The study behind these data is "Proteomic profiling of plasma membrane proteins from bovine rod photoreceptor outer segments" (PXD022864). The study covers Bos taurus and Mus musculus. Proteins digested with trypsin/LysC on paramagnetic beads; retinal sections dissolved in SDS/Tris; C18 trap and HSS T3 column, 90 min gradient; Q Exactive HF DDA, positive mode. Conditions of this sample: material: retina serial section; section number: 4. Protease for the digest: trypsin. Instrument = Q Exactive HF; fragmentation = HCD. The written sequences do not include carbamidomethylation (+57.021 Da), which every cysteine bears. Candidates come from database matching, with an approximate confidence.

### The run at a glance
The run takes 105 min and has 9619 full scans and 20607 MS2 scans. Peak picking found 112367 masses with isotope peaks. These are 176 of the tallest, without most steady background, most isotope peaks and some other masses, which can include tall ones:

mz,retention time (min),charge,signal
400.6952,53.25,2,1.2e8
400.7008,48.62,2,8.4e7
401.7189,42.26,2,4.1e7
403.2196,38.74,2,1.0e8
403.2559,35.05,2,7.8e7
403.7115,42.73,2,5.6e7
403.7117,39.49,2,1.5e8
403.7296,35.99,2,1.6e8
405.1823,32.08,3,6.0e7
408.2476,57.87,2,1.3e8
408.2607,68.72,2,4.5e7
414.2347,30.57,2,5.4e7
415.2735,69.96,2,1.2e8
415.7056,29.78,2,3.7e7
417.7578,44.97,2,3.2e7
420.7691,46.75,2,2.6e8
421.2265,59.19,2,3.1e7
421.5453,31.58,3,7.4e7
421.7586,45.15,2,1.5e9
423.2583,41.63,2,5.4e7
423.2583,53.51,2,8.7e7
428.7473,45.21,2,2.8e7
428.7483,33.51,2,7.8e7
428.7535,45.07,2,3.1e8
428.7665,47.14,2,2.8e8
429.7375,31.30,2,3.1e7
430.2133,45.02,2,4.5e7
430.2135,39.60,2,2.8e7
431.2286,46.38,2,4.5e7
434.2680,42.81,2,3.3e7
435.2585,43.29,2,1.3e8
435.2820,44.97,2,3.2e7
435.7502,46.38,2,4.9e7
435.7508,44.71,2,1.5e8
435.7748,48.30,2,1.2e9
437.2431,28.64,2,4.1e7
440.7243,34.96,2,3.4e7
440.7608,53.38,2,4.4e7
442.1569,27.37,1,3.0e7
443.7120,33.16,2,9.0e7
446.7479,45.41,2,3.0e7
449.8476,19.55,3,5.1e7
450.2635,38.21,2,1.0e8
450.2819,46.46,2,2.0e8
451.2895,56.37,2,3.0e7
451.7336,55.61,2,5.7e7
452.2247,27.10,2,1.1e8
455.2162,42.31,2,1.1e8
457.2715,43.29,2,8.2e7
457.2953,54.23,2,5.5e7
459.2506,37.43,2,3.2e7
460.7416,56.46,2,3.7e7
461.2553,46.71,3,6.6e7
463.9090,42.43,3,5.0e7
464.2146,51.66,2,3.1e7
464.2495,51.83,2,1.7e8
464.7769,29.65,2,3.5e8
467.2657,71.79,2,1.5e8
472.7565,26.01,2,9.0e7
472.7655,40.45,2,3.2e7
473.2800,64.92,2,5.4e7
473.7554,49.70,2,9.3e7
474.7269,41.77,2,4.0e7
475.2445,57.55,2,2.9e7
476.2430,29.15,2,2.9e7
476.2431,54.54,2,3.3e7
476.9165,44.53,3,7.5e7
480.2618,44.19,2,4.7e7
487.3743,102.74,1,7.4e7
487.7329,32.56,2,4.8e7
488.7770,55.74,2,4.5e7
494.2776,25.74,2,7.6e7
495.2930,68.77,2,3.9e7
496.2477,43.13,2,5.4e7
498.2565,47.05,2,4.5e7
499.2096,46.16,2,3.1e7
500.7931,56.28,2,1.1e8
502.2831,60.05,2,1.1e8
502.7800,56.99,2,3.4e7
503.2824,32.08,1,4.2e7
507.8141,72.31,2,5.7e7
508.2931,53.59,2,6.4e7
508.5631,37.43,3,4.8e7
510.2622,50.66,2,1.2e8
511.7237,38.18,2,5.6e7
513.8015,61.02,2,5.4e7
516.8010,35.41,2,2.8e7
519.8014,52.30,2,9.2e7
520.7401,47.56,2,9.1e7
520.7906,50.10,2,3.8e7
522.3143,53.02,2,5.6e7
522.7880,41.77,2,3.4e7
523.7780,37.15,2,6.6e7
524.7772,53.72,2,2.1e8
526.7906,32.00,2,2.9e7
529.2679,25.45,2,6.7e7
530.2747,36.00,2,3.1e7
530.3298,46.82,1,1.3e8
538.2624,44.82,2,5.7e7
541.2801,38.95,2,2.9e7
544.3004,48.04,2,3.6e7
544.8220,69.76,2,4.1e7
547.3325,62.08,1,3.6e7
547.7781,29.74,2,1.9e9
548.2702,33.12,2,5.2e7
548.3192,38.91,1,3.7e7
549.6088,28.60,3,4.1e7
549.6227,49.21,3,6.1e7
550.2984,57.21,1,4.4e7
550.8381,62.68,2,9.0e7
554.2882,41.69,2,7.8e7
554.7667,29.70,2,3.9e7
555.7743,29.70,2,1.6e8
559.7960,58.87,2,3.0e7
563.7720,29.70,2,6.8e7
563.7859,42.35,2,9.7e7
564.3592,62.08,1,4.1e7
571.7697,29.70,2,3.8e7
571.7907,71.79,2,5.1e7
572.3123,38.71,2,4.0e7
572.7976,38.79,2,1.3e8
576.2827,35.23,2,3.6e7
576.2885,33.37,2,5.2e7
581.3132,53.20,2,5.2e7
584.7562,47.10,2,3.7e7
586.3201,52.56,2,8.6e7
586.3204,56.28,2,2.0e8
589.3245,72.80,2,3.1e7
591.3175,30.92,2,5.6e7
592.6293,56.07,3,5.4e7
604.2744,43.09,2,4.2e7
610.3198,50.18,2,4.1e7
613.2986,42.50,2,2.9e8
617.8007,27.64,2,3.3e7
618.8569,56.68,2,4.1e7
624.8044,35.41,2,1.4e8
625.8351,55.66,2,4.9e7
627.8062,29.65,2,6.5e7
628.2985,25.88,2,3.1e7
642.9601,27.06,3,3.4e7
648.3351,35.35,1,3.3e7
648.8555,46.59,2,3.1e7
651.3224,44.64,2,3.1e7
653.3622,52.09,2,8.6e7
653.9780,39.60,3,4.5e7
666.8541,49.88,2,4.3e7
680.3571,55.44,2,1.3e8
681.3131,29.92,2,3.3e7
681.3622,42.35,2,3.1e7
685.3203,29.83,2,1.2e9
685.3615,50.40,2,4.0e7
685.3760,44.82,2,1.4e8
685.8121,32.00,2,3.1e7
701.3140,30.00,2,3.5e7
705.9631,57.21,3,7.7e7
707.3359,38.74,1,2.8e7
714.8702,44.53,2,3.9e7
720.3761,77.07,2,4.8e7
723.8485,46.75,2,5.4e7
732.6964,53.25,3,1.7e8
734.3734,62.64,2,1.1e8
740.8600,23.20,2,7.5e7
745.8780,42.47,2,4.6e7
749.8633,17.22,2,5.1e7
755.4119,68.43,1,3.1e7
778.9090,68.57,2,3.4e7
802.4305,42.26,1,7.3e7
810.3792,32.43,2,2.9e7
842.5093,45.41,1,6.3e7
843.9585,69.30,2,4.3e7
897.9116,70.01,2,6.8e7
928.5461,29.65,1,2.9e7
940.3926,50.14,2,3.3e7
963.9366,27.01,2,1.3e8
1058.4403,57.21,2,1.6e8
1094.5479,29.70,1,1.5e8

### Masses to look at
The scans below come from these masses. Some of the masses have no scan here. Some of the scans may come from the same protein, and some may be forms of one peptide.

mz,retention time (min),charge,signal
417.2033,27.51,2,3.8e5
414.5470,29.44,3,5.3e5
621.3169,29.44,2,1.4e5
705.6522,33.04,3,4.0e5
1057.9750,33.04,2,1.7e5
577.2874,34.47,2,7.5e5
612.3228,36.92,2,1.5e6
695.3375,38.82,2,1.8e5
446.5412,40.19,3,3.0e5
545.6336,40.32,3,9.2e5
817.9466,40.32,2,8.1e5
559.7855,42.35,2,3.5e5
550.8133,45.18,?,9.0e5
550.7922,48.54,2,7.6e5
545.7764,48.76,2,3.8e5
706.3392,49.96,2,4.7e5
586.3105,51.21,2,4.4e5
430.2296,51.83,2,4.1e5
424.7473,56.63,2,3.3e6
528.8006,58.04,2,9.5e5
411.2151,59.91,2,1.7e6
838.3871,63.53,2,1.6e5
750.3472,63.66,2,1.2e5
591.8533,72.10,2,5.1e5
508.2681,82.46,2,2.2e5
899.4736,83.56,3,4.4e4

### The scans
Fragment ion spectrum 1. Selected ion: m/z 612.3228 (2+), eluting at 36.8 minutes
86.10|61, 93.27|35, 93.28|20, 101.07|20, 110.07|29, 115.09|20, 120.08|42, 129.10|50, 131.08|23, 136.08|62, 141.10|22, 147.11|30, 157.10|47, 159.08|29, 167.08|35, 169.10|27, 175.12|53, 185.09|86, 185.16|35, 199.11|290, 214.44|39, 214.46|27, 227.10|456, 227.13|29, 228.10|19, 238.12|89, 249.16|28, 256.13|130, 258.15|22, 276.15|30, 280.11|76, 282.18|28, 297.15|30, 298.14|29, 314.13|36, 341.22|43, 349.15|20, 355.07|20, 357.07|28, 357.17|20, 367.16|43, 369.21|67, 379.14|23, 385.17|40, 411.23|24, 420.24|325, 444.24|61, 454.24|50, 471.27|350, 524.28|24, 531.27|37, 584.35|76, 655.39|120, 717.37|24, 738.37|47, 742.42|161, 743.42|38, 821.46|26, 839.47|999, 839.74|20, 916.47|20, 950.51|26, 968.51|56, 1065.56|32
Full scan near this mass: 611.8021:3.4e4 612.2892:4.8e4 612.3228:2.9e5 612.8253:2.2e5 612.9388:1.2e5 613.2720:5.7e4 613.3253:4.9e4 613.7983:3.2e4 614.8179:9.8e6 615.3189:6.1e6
Ion assignments: 86.10 = imm(L/I); 101.07 = imm(Q); 131.08 = a2; 141.10 = int. PA-CO; 157.10 = int. SP-CO; 159.08 = b2; 167.08 = int. SP-H2O; 169.10 = int. PA; 175.12 = y1; 185.09 = int. SP; 199.11 = int. PE-CO; 227.10 = int. PE; 238.12 = b3-H2O; 256.13 = b3; 282.18 = int. ALP; 297.15 = int. PAQ; 314.13 = int. SPE; 357.17 = a4; 367.16 = b4-H2O; 369.21 = int. PSAL; 385.17 = b4; 411.23 = y8-H2O++; 420.24 = y8++; 454.24 = y4-NH3; 471.27 = y4; 524.28 = y10-H2O++; 584.35 = y5; 655.39 = y6; 742.42 = y7; 821.46 = y8-H2O; 839.47 = y8; 950.51 = y9-H2O; 968.51 = y9; 1065.56 = y10
Sequence: ASPEPSALPAQR (secure, 99%)

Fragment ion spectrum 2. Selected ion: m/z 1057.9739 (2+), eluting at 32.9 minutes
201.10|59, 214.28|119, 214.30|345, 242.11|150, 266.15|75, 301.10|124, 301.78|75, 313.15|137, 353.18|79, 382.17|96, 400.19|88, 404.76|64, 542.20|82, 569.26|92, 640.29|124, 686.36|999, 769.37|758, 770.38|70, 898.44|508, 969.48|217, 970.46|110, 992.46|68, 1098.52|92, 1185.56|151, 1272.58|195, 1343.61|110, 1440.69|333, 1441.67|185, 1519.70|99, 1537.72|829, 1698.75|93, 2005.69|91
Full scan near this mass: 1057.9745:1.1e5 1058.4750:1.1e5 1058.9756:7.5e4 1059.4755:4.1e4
Ion assignments: 242.11 = b3-H2O; 266.15 = int. PPA; 313.15 = b4-H2O; 353.18 = int. PPAS; 400.19 = b5-H2O; 686.36 = y7; 769.37 = y16++; 898.44 = y9; 969.48 = y10; 1098.52 = y11; 1185.56 = y12; 1272.58 = y13; 1343.61 = y14; 1440.69 = y15; 1519.70 = y16-H2O; 1537.72 = y16
Sequence: ASTASCPPASSEAPDGPTNAAR (probable, 90%)

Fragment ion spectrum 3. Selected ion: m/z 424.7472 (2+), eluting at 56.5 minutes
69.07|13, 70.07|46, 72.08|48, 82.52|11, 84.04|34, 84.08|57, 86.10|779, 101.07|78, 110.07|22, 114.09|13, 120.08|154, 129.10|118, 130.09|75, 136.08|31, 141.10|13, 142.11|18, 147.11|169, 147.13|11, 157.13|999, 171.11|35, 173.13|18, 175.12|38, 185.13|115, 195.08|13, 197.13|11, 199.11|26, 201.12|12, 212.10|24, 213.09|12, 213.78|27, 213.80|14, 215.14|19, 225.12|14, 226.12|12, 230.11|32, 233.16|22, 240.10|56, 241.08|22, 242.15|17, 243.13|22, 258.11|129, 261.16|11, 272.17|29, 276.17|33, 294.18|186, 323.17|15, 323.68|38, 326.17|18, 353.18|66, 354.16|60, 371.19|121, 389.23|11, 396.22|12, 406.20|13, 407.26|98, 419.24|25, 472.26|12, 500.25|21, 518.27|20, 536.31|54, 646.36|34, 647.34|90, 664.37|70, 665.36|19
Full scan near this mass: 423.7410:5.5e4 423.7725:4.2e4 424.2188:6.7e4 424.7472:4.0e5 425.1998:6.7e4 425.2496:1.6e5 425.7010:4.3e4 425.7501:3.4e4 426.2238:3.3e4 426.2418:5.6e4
Ion assignments: no assignments
Sequence: no confident match

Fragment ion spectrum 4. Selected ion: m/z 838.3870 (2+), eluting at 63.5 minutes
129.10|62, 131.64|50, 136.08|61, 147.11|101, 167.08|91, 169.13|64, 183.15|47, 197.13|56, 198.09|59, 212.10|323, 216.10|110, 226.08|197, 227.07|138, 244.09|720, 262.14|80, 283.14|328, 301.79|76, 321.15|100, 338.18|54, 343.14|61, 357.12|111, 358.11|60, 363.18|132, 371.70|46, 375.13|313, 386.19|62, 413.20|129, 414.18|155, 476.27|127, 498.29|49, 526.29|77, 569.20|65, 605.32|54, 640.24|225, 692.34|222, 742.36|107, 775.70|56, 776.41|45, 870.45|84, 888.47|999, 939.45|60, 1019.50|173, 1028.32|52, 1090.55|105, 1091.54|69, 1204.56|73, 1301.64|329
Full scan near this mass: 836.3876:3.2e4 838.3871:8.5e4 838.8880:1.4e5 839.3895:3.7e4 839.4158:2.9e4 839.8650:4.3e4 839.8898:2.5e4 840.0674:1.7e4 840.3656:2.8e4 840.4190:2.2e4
Ion assignments: 129.10 = y1-H2O; 147.11 = y1; 169.13 = int. PV-CO; 197.13 = int. PV; 212.10 = int. PN; 216.10 = a2; 226.08 = b2-H2O; 227.07 = b2-NH3; 244.09 = b2; 262.14 = y2; 283.14 = int. PNA; 343.14 = int. MPN; 357.12 = b3-H2O; 358.11 = b3-NH3; 363.18 = y3; 375.13 = b3; 413.20 = int. PVSE; 414.18 = int. MPNA; 476.27 = y4; 526.29 = int. PVSEL; 569.20 = b5-NH3; 605.32 = y5; 640.24 = b6-NH3; 692.34 = y6; 870.45 = y8-H2O; 888.47 = y8; 1019.50 = y9; 1090.55 = y10; 1204.56 = y11; 1301.64 = y12
Sequence: QDMPNAMPVSELTDK (secure, 99%)

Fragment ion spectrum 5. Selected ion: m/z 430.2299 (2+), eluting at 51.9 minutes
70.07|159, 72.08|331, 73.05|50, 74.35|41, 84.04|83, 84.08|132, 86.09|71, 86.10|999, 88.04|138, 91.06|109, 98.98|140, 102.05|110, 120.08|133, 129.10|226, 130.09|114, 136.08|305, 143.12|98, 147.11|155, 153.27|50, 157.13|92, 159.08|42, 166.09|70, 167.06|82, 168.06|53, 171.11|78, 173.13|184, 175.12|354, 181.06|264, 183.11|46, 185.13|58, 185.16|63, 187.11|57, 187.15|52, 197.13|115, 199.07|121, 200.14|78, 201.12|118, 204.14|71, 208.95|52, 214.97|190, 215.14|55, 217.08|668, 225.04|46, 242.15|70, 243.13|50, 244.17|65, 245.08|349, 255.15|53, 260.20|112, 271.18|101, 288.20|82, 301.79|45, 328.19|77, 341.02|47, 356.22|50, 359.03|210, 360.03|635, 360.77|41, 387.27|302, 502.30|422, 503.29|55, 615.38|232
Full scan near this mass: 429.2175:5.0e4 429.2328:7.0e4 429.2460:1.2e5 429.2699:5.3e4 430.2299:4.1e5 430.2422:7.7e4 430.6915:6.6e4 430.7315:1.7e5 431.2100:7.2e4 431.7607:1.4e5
Ion assignments: 72.08 = imm(V); 84.04 = imm(E-H2O); 86.10 = imm(L/I); 88.04 = a1; 102.05 = imm(E); 175.12 = y1; 215.14 = int. EI-CO; 217.08 = a2; 243.13 = int. EI; 245.08 = b2; 271.18 = y2-NH3; 288.20 = y2; 328.19 = int. IDV; 387.27 = y3; 502.30 = y4; 615.38 = y5
Sequence: DEIDVLR (secure, 98%)

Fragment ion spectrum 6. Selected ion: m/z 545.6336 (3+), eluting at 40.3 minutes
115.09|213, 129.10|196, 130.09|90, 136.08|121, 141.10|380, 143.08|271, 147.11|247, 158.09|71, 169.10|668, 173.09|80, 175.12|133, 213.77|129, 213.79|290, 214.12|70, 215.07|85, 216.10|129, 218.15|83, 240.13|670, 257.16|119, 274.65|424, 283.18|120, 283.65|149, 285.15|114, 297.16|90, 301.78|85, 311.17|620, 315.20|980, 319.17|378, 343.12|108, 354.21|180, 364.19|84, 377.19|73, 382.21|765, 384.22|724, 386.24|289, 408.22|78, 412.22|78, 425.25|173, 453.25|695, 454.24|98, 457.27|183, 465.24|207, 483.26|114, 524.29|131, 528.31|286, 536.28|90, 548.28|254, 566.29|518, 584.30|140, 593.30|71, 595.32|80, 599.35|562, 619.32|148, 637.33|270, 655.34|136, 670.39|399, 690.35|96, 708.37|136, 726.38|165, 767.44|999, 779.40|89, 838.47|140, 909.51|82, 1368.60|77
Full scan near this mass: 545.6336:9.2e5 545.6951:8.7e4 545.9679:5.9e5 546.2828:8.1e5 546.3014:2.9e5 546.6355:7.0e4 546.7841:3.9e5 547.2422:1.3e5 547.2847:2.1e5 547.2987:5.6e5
Ion assignments: 115.09 = a2; 129.10 = y1-H2O; 130.09 = y1-NH3; 141.10 = int. AP-CO; 143.08 = b2; 147.11 = y1; 169.10 = int. AP; 173.09 = int. AT; 214.12 = int. AAA; 218.15 = y2; 240.13 = b3; 283.18 = a4; 285.15 = int. AAAA; 311.17 = b4; 315.20 = y3; 354.21 = a5; 364.19 = b5-H2O; 382.21 = b5; 384.22 = y9++; 386.24 = y4; 425.25 = a6; 453.25 = b6; 457.27 = y5; 483.26 = int. PAAAAT; 524.29 = b7; 528.31 = y6; 599.35 = y7; 670.39 = y8; 708.37 = b9-H2O; 726.38 = b9; 767.44 = y9; 838.47 = y10; 909.51 = y11
Sequence: AAPAAAATTAAPAAAAAPAK (secure, 99%)

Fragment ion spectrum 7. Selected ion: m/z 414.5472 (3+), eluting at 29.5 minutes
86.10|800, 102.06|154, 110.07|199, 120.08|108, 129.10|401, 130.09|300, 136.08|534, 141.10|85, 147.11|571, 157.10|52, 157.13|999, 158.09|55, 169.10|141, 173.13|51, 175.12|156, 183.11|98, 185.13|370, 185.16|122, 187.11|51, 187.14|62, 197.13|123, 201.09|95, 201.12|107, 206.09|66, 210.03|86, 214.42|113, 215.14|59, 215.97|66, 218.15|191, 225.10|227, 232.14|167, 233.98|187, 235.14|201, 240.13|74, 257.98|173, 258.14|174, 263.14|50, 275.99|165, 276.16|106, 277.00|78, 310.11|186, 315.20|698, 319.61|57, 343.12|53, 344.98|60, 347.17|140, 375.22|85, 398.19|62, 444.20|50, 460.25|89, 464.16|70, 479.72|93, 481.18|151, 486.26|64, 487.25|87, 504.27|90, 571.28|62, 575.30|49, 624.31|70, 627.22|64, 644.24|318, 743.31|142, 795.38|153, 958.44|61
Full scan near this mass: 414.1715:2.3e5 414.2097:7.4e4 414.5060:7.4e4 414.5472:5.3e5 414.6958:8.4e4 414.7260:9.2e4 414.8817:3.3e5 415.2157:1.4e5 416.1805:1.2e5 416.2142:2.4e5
Ion assignments: 86.10 = imm(L/I); 110.07 = imm(H); 129.10 = y1-H2O; 130.09 = y1-NH3; 136.08 = imm(Y); 141.10 = int. PA-CO; 147.11 = y1; 157.13 = a2; 169.10 = int. PA; 185.13 = b2; 201.12 = y2-NH3; 218.15 = y2; 235.14 = int. VY-CO; 263.14 = int. VY; 310.11 = int. HGD; 315.20 = y3; 398.19 = y8++; 479.72 = y9++; 487.25 = y5; 624.31 = y6; 795.38 = y8; 958.44 = y9
Sequence: ALVYGNHGDPAK (secure, 99%)

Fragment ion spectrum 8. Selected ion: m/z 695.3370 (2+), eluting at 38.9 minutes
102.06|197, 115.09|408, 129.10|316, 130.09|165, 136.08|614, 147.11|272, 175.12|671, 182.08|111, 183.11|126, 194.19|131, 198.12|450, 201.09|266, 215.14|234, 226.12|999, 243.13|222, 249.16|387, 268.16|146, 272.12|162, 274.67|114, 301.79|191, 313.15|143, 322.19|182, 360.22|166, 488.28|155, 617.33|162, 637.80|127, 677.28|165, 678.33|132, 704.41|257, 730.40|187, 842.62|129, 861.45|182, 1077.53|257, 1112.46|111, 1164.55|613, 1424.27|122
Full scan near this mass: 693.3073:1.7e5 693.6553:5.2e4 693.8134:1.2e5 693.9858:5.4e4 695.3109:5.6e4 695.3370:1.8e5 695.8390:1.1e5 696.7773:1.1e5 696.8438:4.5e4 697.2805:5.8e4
Ion assignments: 102.06 = imm(E); 129.10 = y1-H2O; 130.09 = y1-NH3; 147.11 = y1; 198.12 = a2; 215.14 = int. LE-CO; 226.12 = b2; 243.13 = int. LE; 313.15 = b3; 360.22 = y3; 488.28 = y4; 617.33 = y5; 637.80 = y11-H2O++; 730.40 = y6; 861.45 = y7; 1077.53 = y9; 1164.55 = y10
Sequence: PQSSEMLEQNVK (secure, 99%)

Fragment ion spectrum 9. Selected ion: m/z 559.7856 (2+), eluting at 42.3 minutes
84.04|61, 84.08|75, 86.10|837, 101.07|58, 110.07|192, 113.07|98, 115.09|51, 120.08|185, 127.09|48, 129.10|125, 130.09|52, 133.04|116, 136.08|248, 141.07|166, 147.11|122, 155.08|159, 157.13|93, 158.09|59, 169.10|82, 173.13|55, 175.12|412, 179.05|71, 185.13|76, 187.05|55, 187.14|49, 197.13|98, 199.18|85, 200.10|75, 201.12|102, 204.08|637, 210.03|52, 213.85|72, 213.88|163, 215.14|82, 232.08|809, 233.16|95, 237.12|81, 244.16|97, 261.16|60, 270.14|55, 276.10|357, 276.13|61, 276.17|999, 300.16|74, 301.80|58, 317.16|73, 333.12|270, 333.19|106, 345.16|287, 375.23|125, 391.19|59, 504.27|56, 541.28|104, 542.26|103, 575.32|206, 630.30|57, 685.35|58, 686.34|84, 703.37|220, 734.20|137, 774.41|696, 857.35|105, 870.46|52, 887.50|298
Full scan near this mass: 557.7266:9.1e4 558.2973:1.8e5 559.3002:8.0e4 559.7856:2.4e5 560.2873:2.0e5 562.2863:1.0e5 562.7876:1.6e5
Ion assignments: 84.04 = imm(E-H2O); 86.10 = imm(L/I); 101.07 = imm(Q); 133.04 = a1; 157.13 = int. AI-CO; 158.09 = y1-NH3; 173.13 = int. SL-CO; 175.12 = y1; 185.13 = int. AI; 200.10 = int. AQ; 201.12 = int. SL; 204.08 = a2; 232.08 = b2; 317.16 = a3; 345.16 = b3; 375.23 = y3; 504.27 = y4; 575.32 = y5; 686.34 = y6-NH3; 703.37 = y6; 774.41 = y7; 870.46 = y8-NH3; 887.50 = y8
Sequence: CAIAQAESLR (secure, 99%)

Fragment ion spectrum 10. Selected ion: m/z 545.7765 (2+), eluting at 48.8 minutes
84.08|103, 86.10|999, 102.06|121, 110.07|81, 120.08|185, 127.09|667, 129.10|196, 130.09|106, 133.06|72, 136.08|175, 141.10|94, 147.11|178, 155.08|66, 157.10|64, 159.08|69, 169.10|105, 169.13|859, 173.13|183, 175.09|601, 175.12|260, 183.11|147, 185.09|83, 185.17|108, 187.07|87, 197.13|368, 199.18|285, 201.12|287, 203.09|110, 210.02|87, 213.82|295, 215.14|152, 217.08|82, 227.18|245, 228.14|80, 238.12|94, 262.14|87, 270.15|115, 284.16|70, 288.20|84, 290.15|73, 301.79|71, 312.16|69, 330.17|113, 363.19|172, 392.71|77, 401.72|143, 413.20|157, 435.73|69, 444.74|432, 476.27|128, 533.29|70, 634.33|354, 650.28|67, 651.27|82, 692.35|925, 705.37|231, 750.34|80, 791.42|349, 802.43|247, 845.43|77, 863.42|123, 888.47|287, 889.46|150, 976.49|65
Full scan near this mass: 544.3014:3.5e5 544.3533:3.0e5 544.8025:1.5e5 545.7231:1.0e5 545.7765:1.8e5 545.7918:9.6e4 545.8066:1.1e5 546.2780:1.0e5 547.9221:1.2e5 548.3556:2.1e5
Compared with scan 4, this peptide measures about 585.22 Da lighter. The peaks in common include scan 4's y1, y2, y3, y4, y6 and y8.
Ion assignments: 84.08 = imm(K-NH3); 86.10 = imm(L/I); 102.06 = imm(E); 129.10 = y1-H2O; 130.09 = y1-NH3; 147.11 = y1; 175.09 = a2; 203.09 = b2; 262.14 = y2; 284.16 = int. PVS; 312.16 = int. SEL-H2O; 330.17 = int. SEL; 363.19 = y3; 413.20 = int. PVSE; 435.73 = y8-H2O++; 444.74 = y8++; 476.27 = y4; 692.35 = y6; 791.42 = y7; 888.47 = y8
Sequence: AMPVSELTDK (secure, 99%)

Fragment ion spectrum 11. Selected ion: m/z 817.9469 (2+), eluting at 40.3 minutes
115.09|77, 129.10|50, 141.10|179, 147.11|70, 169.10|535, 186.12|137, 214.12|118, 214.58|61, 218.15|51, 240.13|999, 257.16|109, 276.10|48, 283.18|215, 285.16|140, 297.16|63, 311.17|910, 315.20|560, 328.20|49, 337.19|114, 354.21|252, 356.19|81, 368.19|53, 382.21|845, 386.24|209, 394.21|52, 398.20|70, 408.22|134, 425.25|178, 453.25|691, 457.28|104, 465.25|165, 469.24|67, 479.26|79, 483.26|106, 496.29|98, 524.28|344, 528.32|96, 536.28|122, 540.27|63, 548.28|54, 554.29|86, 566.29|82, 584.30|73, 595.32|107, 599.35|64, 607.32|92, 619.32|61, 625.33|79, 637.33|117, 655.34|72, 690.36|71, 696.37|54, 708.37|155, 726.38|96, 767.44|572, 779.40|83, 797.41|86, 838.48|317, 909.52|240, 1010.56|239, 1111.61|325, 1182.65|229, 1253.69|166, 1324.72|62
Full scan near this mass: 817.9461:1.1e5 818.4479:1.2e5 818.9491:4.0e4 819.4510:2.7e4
Same neutral mass as scan 6, in a different charge state and at about the same time. The peaks in common include that scan's y2, y3, y4, y6, y7, y9, y10 and y11.
Ion assignments: 115.09 = a2; 129.10 = y1-H2O; 141.10 = int. AP-CO; 147.11 = y1; 169.10 = int. AP; 214.12 = int. AAA; 218.15 = y2; 240.13 = b3; 283.18 = a4; 285.16 = int. AAAA; 311.17 = b4; 315.20 = y3; 354.21 = a5; 382.21 = b5; 386.24 = y4; 425.25 = a6; 453.25 = b6; 483.26 = int. PAAAAT; 496.29 = a7; 524.28 = b7; 528.32 = y6; 599.35 = y7; 607.32 = b8-H2O; 625.33 = b8; 708.37 = b9-H2O; 726.38 = b9; 767.44 = y9; 779.40 = b10-H2O; 797.41 = b10; 838.48 = y10; 909.52 = y11; 1010.56 = y12; 1111.61 = y13; 1182.65 = y14; 1253.69 = y15; 1324.72 = y16
Sequence: AAPAAAATTAAPAAAAAPAK (secure, 98%)

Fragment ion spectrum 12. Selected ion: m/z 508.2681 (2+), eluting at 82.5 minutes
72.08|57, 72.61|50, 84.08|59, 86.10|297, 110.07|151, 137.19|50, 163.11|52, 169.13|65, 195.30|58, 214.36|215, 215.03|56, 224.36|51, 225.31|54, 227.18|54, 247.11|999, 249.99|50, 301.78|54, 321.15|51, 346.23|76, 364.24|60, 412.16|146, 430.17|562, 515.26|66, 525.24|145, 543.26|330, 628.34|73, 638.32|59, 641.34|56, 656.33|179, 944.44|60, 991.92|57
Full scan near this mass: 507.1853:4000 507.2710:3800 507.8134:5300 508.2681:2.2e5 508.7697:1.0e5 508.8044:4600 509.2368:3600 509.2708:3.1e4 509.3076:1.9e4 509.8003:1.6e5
Ion assignments: 86.10 = imm(L/I); 110.07 = imm(H); 227.18 = int. IL; 247.11 = y2; 364.24 = int. HIL; 412.16 = b3-H2O; 430.17 = b3; 515.26 = a4; 525.24 = b4-H2O; 543.26 = b4; 628.34 = a5; 638.32 = b5-H2O; 656.33 = b5
Sequence: EYHILLPM (secure, 98%)

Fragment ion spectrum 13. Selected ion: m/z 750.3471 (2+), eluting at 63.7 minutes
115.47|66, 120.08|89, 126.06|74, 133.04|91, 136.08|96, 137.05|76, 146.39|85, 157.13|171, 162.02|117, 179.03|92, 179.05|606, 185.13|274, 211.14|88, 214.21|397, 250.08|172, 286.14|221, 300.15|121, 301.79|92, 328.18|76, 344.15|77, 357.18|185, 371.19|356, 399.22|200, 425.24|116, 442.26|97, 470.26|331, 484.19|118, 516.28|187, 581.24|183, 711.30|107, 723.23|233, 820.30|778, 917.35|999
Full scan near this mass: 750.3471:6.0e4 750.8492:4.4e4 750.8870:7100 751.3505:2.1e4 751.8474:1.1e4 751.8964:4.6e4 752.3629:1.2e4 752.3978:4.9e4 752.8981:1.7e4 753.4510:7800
Ion assignments: 133.04 = imm(C(cam)); 157.13 = a2; 179.05 = y1; 185.13 = b2; 211.14 = int. LP; 250.08 = y2; 286.14 = int. VDA; 300.15 = int. DAL; 399.22 = b4; 442.26 = a5; 470.26 = b5; 484.19 = int. PPCE; 581.24 = int. PPPCE; 723.23 = y6; 820.30 = y7; 917.35 = y8
Sequence: AIVDALPPPCESAC (secure, 99%)

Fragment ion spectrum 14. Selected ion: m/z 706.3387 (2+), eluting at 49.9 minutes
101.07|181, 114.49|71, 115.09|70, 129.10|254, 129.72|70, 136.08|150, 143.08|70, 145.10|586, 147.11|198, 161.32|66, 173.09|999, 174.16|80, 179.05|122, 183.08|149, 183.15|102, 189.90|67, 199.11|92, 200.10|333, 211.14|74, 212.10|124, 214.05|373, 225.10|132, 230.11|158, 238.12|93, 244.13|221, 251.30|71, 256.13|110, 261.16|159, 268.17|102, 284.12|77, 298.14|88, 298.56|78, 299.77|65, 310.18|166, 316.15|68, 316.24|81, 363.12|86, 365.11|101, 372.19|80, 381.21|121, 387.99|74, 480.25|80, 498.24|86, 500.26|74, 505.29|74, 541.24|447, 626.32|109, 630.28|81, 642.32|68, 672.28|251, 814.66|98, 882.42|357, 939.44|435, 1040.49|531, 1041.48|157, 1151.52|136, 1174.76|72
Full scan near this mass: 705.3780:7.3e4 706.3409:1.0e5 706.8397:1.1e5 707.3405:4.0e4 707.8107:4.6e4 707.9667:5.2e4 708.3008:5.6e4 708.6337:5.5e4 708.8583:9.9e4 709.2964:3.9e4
Ion assignments: 101.07 = imm(Q); 115.09 = int. AA-CO; 129.10 = y1-H2O; 136.08 = imm(Y); 143.08 = int. AA; 145.10 = a2; 147.11 = y1; 173.09 = b2; 183.15 = int. PL-CO; 200.10 = int. AQ; 211.14 = int. PL; 212.10 = int. QT-H2O; 230.11 = int. QT; 238.12 = int. TGP-H2O; 244.13 = b3; 256.13 = int. TGP; 268.17 = int. GPL; 310.18 = y2; 363.12 = int. MCA; 372.19 = b4; 381.21 = y3; 541.24 = y4; 672.28 = y5; 882.42 = y7; 939.44 = y8; 1040.49 = y9; 1151.52 = y10-NH3
Sequence: TAAQTGPLMCAYK (secure, 99%)

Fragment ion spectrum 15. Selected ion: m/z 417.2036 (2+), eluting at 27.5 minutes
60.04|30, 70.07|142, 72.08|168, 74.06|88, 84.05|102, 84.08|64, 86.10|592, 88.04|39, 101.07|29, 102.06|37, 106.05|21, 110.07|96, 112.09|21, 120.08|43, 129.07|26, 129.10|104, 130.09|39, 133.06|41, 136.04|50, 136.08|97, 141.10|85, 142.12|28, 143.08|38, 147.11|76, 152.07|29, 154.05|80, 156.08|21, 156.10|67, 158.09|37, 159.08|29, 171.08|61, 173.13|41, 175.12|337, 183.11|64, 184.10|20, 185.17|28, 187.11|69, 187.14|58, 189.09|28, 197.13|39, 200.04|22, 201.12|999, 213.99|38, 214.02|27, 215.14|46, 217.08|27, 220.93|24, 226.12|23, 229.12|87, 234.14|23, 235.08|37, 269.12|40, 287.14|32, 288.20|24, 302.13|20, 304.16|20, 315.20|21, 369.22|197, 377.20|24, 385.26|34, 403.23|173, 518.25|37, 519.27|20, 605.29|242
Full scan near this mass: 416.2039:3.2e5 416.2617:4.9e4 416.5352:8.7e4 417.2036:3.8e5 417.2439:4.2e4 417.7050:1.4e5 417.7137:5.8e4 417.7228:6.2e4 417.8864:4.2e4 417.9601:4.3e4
Ion assignments: 60.04 = imm(S); 72.08 = imm(V); 84.05 = imm(E-H2O); 86.10 = imm(L/I); 88.04 = a1; 102.06 = imm(E); 112.09 = imm(R-NH3); 158.09 = y1-NH3; 175.12 = y1; 201.12 = a2; 229.12 = b2; 287.14 = y2-NH3; 302.13 = int. SDV; 304.16 = y2; 403.23 = y3; 518.25 = y4; 605.29 = y5
Sequence: DISDVER (secure, 98%)

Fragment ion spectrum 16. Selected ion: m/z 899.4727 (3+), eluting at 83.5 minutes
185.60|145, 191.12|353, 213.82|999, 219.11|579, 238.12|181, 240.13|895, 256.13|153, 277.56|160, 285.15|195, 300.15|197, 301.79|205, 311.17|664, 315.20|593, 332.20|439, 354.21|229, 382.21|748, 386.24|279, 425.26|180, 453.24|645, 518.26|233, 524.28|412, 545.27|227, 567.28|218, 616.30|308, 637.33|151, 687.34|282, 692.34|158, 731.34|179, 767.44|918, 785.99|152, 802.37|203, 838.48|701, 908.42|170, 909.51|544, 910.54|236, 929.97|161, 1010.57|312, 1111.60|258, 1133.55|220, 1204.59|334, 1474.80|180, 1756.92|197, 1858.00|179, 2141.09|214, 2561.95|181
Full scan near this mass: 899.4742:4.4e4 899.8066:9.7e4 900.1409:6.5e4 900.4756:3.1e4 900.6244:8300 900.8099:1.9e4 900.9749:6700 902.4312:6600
Relative to scan 11, this peptide measures about 1061.52 Da heavier. Recurring here: that scan's y3, y4, y9, y10, y11, y12 and y13.
Ion assignments: 191.12 = a2; 219.11 = b2; 240.13 = int. AAP; 285.15 = int. AAAA; 300.15 = int. LAD; 311.17 = int. AAAP; 315.20 = y3; 332.20 = b3; 382.21 = int. PAAAA; 386.24 = y4; 453.24 = int. PAAAAA; 518.26 = b5; 545.27 = int. PSAFAA; 767.44 = y9; 838.48 = y10; 909.51 = y11; 1010.57 = y12; 1111.60 = y13; 1133.55 = b12; 1204.59 = b13; 1474.80 = y18-H2O
Sequence: AFLADPSAFAAAAPAAAATTAAPAAAAAPAK (probable, 90%)

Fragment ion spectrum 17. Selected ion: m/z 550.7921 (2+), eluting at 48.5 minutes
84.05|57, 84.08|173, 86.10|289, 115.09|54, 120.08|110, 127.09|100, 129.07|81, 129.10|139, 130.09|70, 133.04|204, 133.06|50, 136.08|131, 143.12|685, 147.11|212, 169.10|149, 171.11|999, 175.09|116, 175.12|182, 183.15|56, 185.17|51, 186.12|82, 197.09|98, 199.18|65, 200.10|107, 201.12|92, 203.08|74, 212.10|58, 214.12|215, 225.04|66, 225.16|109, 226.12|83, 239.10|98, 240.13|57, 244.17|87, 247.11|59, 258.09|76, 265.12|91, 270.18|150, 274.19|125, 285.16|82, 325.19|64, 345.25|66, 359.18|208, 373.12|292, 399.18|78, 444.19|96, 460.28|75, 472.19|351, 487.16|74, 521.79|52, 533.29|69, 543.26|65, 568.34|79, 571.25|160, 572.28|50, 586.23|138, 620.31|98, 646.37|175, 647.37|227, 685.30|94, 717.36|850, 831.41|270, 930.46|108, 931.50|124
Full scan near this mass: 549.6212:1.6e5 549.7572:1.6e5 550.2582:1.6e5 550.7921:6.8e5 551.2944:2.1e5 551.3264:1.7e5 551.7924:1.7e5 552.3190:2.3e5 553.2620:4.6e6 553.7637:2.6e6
Ion assignments: 84.08 = imm(K-NH3); 129.10 = y1-H2O; 130.09 = y1-NH3; 133.04 = imm(C(cam)); 143.12 = a2; 147.11 = y1; 171.11 = b2; 270.18 = b3; 285.16 = int. AVN; 345.25 = y3; 359.18 = y6++; 373.12 = int. PCD; 460.28 = y4; 472.19 = int. PCDV; 487.16 = int. NPCD; 571.25 = int. PCDVV; 620.31 = y5; 717.36 = y6; 831.41 = y7; 930.46 = y8
Sequence: VAVNPCDVVK (secure, 99%)

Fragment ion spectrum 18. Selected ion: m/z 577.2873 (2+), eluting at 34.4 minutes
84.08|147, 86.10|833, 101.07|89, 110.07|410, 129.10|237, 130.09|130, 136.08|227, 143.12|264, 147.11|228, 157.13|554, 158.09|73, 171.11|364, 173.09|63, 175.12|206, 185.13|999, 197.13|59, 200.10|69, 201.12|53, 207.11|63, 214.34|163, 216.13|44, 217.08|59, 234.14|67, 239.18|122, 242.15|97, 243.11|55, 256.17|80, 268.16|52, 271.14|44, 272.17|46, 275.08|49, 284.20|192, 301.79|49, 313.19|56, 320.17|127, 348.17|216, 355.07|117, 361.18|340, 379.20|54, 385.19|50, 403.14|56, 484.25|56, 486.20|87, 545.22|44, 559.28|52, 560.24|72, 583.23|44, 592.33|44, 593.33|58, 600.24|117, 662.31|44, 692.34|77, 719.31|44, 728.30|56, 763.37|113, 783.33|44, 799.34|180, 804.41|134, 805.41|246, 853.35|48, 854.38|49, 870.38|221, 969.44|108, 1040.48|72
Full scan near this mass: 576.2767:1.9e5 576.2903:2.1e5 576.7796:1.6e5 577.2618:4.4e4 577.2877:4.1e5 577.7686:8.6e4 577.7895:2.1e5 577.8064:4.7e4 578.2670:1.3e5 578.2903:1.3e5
Ion assignments: no assignments
Sequence: unidentified

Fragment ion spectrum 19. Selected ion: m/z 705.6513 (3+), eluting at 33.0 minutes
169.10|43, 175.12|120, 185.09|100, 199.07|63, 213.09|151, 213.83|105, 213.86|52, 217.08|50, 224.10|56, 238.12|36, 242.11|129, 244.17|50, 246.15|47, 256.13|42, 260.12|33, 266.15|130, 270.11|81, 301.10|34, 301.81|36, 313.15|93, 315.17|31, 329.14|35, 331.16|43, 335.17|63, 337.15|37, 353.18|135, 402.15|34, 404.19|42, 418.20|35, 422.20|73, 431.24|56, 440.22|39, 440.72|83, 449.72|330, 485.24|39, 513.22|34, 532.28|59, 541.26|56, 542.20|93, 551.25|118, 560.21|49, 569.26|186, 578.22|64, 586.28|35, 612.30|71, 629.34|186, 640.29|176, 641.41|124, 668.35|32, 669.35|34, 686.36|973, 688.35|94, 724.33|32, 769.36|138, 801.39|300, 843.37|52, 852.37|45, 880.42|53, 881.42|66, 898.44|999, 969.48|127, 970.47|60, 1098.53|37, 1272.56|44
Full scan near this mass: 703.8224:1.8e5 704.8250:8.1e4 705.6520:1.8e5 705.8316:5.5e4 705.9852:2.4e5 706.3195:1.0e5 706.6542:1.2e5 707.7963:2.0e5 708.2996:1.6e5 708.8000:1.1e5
Same neutral mass as scan 2, in a different charge state and at about the same time. Shared peaks include that scan's y7, y9, y10, y11 and y16++.
Ion assignments: 169.10 = int. PA; 175.12 = y1; 185.09 = int. PD-CO; 199.07 = int. SE-H2O; 213.09 = int. PD; 217.08 = int. SE; 238.12 = int. PAS-H2O; 242.11 = b3-H2O; 246.15 = y2; 256.13 = int. PAS; 260.12 = b3; 266.15 = int. PPA; 270.11 = int. PDG; 313.15 = b4-H2O; 315.17 = y6++; 331.16 = b4; 335.17 = y7-NH3++; 353.18 = int. PPAS; 418.20 = b5; 431.24 = y4; 440.22 = int. PPASS; 440.72 = y9-H2O++; 449.72 = y9++; 485.24 = y10++; 532.28 = y5; 560.21 = b6-H2O; 569.26 = int. PPASSE; 578.22 = b6; 629.34 = y6; 668.35 = y7-H2O; 686.36 = y7; 769.36 = y16++; 801.39 = y8; 843.37 = b9; 880.42 = y9-H2O; 898.44 = y9; 969.48 = y10; 1098.53 = y11
Sequence: ASTASCPPASSEAPDGPTNAAR (secure, 99%)

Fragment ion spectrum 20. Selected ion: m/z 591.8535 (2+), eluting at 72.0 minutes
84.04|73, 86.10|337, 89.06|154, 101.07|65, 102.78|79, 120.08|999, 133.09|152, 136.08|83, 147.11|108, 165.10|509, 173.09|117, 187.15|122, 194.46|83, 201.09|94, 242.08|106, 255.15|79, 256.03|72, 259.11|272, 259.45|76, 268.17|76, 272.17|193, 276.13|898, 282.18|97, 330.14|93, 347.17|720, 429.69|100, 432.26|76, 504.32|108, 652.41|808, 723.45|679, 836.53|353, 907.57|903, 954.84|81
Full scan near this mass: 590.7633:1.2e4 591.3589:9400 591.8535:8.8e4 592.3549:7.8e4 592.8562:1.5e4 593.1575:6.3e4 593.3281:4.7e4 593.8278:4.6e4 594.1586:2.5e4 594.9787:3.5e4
Ion assignments: 84.04 = imm(Q-NH3); 86.10 = imm(L/I); 101.07 = imm(Q); 120.08 = imm(F); 255.15 = y2-NH3; 259.11 = b2-NH3; 268.17 = int. AVP; 272.17 = y2; 276.13 = b2; 282.18 = int. IAP; 330.14 = b3-NH3; 347.17 = b3; 652.41 = y6; 723.45 = y7; 836.53 = y8; 907.57 = y9
Sequence: FQAIAPLAVPR (secure, 99%)

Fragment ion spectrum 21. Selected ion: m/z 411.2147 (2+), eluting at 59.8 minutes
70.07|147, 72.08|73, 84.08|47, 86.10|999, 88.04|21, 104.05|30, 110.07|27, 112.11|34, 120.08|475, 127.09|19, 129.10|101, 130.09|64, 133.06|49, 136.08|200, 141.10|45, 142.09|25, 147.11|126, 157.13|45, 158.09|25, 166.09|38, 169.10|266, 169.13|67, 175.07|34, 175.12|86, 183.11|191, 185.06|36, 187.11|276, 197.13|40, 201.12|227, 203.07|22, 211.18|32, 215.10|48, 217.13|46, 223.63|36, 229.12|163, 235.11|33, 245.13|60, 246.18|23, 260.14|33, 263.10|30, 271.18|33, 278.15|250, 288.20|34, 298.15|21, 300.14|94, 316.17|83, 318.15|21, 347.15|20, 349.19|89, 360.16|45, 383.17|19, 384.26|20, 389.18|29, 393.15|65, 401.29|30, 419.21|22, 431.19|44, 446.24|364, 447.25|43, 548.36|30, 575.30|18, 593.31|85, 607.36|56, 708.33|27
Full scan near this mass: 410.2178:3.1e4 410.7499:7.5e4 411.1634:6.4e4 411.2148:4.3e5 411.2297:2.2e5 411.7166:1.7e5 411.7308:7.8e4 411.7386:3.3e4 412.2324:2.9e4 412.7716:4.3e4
Ion assignments: 70.07 = imm(P); 84.08 = imm(K-NH3); 86.10 = imm(L/I); 88.04 = imm(D); 104.05 = imm(M); 120.08 = imm(F); 129.10 = y1-H2O; 130.09 = y1-NH3; 141.10 = int. PA-CO; 147.11 = y1; 169.10 = int. PA; 201.12 = a2; 217.13 = int. FP-CO; 223.63 = y4++; 229.12 = b2; 235.11 = int. DF-CO; 245.13 = int. FP; 260.14 = y2-H2O; 263.10 = int. DF; 278.15 = y2; 300.14 = int. PAM; 316.17 = int. FPA; 349.19 = y3; 360.16 = int. DFP; 431.19 = int. DFPA; 446.24 = y4; 593.31 = y5; 708.33 = y6
Sequence: LDFPAMK (secure, 99%)

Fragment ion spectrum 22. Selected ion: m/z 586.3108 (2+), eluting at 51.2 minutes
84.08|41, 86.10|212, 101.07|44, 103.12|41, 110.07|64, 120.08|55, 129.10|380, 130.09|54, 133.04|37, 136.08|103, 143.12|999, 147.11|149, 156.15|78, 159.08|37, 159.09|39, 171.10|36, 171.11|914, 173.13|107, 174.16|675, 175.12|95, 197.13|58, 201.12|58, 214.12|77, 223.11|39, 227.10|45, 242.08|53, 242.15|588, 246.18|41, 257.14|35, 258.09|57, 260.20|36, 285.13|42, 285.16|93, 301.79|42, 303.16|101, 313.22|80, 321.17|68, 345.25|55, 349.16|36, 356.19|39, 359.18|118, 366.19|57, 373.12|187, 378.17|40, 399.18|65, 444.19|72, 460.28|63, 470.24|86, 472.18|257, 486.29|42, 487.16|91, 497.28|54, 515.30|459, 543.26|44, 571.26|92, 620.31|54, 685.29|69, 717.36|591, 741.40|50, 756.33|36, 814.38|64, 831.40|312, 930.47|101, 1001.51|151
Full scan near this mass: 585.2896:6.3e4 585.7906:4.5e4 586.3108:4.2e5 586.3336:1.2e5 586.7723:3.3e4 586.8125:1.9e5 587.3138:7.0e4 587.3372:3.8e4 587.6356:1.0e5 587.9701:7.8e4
Relative to scan 17, the neutral mass is about 71.04 Da heavier. Shared peaks include that scan's y1, y3, y4, y5, y6, y6++, y7 and y8. Moved by the same mass: scan 17's b2 to 242.15 (b3 here).
Ion assignments: 84.08 = imm(K-NH3); 129.10 = y1-H2O; 130.09 = y1-NH3; 133.04 = imm(C(cam)); 143.12 = a2; 147.11 = y1; 171.11 = b2; 214.12 = int. VN; 242.15 = b3; 246.18 = y2; 258.09 = int. PC; 285.16 = int. AVN; 345.25 = y3; 359.18 = y6++; 373.12 = int. PCD; 460.28 = y4; 472.18 = int. PCDV; 487.16 = int. NPCD; 571.26 = int. PCDVV; 620.31 = y5; 717.36 = y6; 814.38 = y7-NH3; 831.40 = y7; 930.47 = y8; 1001.51 = y9
Sequence: AVAVNPCDVVK (secure, 99%)

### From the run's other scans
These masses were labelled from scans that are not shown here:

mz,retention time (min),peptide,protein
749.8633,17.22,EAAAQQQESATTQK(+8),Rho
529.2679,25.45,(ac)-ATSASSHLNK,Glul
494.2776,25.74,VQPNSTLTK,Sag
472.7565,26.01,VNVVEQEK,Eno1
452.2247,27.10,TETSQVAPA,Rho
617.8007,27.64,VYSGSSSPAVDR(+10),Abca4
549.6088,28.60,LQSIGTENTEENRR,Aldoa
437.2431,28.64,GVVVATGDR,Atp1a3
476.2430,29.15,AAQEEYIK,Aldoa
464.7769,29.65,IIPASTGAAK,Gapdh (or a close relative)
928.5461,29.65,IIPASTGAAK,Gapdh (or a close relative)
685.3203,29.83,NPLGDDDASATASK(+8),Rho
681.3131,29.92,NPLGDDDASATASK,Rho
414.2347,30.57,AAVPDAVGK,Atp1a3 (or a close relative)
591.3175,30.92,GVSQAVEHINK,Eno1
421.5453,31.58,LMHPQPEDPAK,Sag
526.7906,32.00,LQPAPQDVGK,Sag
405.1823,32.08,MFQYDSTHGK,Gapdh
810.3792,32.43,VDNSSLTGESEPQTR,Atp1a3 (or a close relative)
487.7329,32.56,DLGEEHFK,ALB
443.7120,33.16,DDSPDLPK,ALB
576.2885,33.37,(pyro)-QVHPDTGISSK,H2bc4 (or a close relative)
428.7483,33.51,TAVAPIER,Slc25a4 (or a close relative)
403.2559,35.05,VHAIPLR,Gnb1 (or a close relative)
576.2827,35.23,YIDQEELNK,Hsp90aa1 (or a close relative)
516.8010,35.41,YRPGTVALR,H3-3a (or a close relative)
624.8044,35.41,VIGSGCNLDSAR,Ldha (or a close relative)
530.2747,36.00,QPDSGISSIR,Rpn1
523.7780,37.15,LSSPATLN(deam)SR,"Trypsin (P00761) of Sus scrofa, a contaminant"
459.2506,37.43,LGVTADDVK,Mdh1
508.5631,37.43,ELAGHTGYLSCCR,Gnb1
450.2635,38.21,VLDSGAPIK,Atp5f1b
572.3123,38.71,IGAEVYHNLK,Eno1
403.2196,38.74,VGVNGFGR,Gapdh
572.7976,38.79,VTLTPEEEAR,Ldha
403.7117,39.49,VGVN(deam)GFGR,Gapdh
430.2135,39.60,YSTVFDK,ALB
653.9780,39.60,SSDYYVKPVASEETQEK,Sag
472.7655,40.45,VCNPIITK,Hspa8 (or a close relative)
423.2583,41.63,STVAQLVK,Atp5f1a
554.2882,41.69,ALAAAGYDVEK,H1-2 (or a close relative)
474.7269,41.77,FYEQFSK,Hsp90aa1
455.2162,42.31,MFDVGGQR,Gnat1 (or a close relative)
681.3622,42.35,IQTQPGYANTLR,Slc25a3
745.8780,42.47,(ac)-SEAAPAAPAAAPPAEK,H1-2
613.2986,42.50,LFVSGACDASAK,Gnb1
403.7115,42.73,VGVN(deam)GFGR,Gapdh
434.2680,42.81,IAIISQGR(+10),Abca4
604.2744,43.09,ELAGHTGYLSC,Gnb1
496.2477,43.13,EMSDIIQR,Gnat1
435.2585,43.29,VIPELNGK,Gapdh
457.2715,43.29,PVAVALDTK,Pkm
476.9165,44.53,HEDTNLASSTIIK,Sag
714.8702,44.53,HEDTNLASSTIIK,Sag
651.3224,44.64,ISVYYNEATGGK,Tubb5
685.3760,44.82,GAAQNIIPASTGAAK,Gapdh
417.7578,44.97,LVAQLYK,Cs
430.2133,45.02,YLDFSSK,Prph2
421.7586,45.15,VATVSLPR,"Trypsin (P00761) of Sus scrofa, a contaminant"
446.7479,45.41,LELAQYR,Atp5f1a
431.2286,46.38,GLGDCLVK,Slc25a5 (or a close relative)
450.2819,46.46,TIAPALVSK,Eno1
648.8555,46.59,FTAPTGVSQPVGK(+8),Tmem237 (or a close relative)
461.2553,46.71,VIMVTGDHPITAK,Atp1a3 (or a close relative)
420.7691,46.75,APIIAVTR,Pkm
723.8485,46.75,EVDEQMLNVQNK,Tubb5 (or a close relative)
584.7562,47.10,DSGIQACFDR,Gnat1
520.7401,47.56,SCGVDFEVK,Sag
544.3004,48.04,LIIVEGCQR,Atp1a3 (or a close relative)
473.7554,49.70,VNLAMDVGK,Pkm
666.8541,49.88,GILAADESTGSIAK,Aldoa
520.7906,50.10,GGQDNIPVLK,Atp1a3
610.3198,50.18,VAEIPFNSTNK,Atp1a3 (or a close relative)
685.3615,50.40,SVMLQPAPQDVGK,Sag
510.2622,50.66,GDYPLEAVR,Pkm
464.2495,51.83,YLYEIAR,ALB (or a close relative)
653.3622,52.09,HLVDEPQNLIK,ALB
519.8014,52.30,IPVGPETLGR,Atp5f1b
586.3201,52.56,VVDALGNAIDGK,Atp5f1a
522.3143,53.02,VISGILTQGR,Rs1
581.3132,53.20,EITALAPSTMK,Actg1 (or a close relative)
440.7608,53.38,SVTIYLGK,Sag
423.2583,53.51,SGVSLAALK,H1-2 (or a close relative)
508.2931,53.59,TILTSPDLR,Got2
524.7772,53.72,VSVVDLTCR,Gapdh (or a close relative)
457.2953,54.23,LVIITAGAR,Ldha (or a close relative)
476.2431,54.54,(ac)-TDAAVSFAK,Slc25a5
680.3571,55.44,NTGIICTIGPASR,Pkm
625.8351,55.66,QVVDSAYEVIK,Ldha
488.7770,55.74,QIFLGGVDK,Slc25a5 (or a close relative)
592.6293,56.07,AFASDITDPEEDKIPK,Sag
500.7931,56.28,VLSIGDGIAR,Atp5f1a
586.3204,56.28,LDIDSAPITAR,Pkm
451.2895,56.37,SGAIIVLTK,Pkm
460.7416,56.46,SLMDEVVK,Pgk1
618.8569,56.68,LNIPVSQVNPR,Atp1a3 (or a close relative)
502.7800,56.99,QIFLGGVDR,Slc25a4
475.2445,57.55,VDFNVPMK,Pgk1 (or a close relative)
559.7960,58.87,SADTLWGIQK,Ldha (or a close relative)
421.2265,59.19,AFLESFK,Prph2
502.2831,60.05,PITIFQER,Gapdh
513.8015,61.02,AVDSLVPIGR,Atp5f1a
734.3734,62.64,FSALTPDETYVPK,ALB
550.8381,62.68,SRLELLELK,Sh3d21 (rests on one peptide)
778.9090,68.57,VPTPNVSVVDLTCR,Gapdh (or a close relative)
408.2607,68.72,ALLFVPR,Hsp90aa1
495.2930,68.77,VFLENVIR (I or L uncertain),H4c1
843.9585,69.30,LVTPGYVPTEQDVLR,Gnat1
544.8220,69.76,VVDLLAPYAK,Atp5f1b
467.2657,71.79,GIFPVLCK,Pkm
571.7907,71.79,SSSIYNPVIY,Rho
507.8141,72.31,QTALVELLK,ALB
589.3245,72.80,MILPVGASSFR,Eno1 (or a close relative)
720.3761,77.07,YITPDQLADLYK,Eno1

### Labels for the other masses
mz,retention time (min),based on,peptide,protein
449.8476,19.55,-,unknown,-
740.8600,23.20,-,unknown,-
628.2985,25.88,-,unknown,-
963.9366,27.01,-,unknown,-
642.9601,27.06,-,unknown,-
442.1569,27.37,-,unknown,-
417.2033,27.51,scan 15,DISDVER,Ppa1
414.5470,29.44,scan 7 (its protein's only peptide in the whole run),ALVYGNHGDPAK,Mecr (rests on one peptide)
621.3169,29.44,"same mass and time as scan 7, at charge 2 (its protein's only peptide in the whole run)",ALVYGNHGDPAK,Mecr (rests on one peptide)
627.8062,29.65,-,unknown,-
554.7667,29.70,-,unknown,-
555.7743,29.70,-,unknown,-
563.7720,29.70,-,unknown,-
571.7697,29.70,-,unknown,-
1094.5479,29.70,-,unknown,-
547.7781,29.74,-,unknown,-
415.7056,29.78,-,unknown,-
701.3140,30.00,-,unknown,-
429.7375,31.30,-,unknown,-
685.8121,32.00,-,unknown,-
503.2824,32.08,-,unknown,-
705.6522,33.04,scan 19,ASTASCPPASSEAPDGPTNAAR,Pitpnm1
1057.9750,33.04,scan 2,ASTASCPPASSEAPDGPTNAAR,Pitpnm1
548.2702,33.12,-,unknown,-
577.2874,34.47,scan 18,unknown,-
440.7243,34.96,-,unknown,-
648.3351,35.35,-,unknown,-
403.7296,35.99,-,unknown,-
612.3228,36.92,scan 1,ASPEPSALPAQR,Pitpnm1
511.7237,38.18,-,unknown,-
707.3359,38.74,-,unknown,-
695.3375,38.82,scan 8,PQSSEMLEQNVK,Ndufv3
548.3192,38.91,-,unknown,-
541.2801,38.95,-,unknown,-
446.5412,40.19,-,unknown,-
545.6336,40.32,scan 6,AAPAAAATTAAPAAAAAPAK,Rplp0
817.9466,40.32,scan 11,AAPAAAATTAAPAAAAAPAK,Rplp0
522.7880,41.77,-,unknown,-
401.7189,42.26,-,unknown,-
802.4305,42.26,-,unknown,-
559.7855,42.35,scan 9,CAIAQAESLR,Rps3
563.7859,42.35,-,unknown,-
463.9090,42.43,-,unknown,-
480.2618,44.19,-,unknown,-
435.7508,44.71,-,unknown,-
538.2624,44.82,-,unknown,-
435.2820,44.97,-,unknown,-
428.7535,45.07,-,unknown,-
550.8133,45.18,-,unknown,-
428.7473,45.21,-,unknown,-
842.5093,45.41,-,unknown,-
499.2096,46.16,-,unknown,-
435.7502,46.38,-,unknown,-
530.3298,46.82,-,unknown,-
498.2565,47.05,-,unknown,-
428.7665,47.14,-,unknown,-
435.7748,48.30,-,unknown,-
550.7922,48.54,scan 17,VAVNPCDVVK,Slc25a22
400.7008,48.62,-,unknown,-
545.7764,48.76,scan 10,AMPVSELTDK,Arf5
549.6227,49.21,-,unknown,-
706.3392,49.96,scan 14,TAAQTGPLMCAYK,Pitpnm1
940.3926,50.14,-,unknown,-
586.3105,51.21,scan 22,AVAVNPCDVVK,Slc25a22
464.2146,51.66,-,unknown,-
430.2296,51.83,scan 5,DEIDVLR,Hook3 (or a close relative)
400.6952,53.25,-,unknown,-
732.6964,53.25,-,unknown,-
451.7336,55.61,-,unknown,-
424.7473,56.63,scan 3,unknown,-
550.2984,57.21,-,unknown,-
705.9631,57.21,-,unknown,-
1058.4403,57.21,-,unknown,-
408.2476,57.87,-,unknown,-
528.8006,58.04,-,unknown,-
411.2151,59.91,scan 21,LDFPAMK,Glo1
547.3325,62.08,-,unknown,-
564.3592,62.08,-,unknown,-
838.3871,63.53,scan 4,QDMPNAMPVSELTDK,Arf5
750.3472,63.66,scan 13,AIVDALPPPCESAC,Ppa1
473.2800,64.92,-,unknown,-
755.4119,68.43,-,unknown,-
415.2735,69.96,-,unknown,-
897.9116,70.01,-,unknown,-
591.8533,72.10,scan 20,FQAIAPLAVPR,Pitpnm1
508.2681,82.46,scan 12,EYHILLPM,Pitpnm1
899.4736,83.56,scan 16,AFLADPSAFAAAAPAAAATTAAPAAAAAPAK,Rplp0
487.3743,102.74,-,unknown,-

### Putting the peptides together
- Scans 1, 2, 12, 14, 19 and 20: 5 peptides of Membrane-associated phosphatidylinositol transfer protein 1 (Pitpnm1, O35954). These scans cover residues 5-12, 179-191, 620-631, 663-684 and 747-757 of its 1243 residues.
- Scans 4 and 10: 2 peptides of ADP-ribosylation factor 5 (Arf5, P84084). These scans cover residues 128-142 of its 180 residues.
- Scans 6, 11 and 16: 2 peptides of Large ribosomal subunit protein uL10 (Rplp0, P14869). These scans cover residues 267-297 of its 317 residues.
- Scans 13 and 15: 2 peptides of Inorganic pyrophosphatase (Ppa1, Q9D819). These scans cover residues 171-177 and 261-274 of its 289 residues.
- Scans 17 and 22: 2 peptides of Mitochondrial glutamate carrier 1 (Slc25a22, Q9D6M3). These scans cover residues 240-250 of its 323 residues.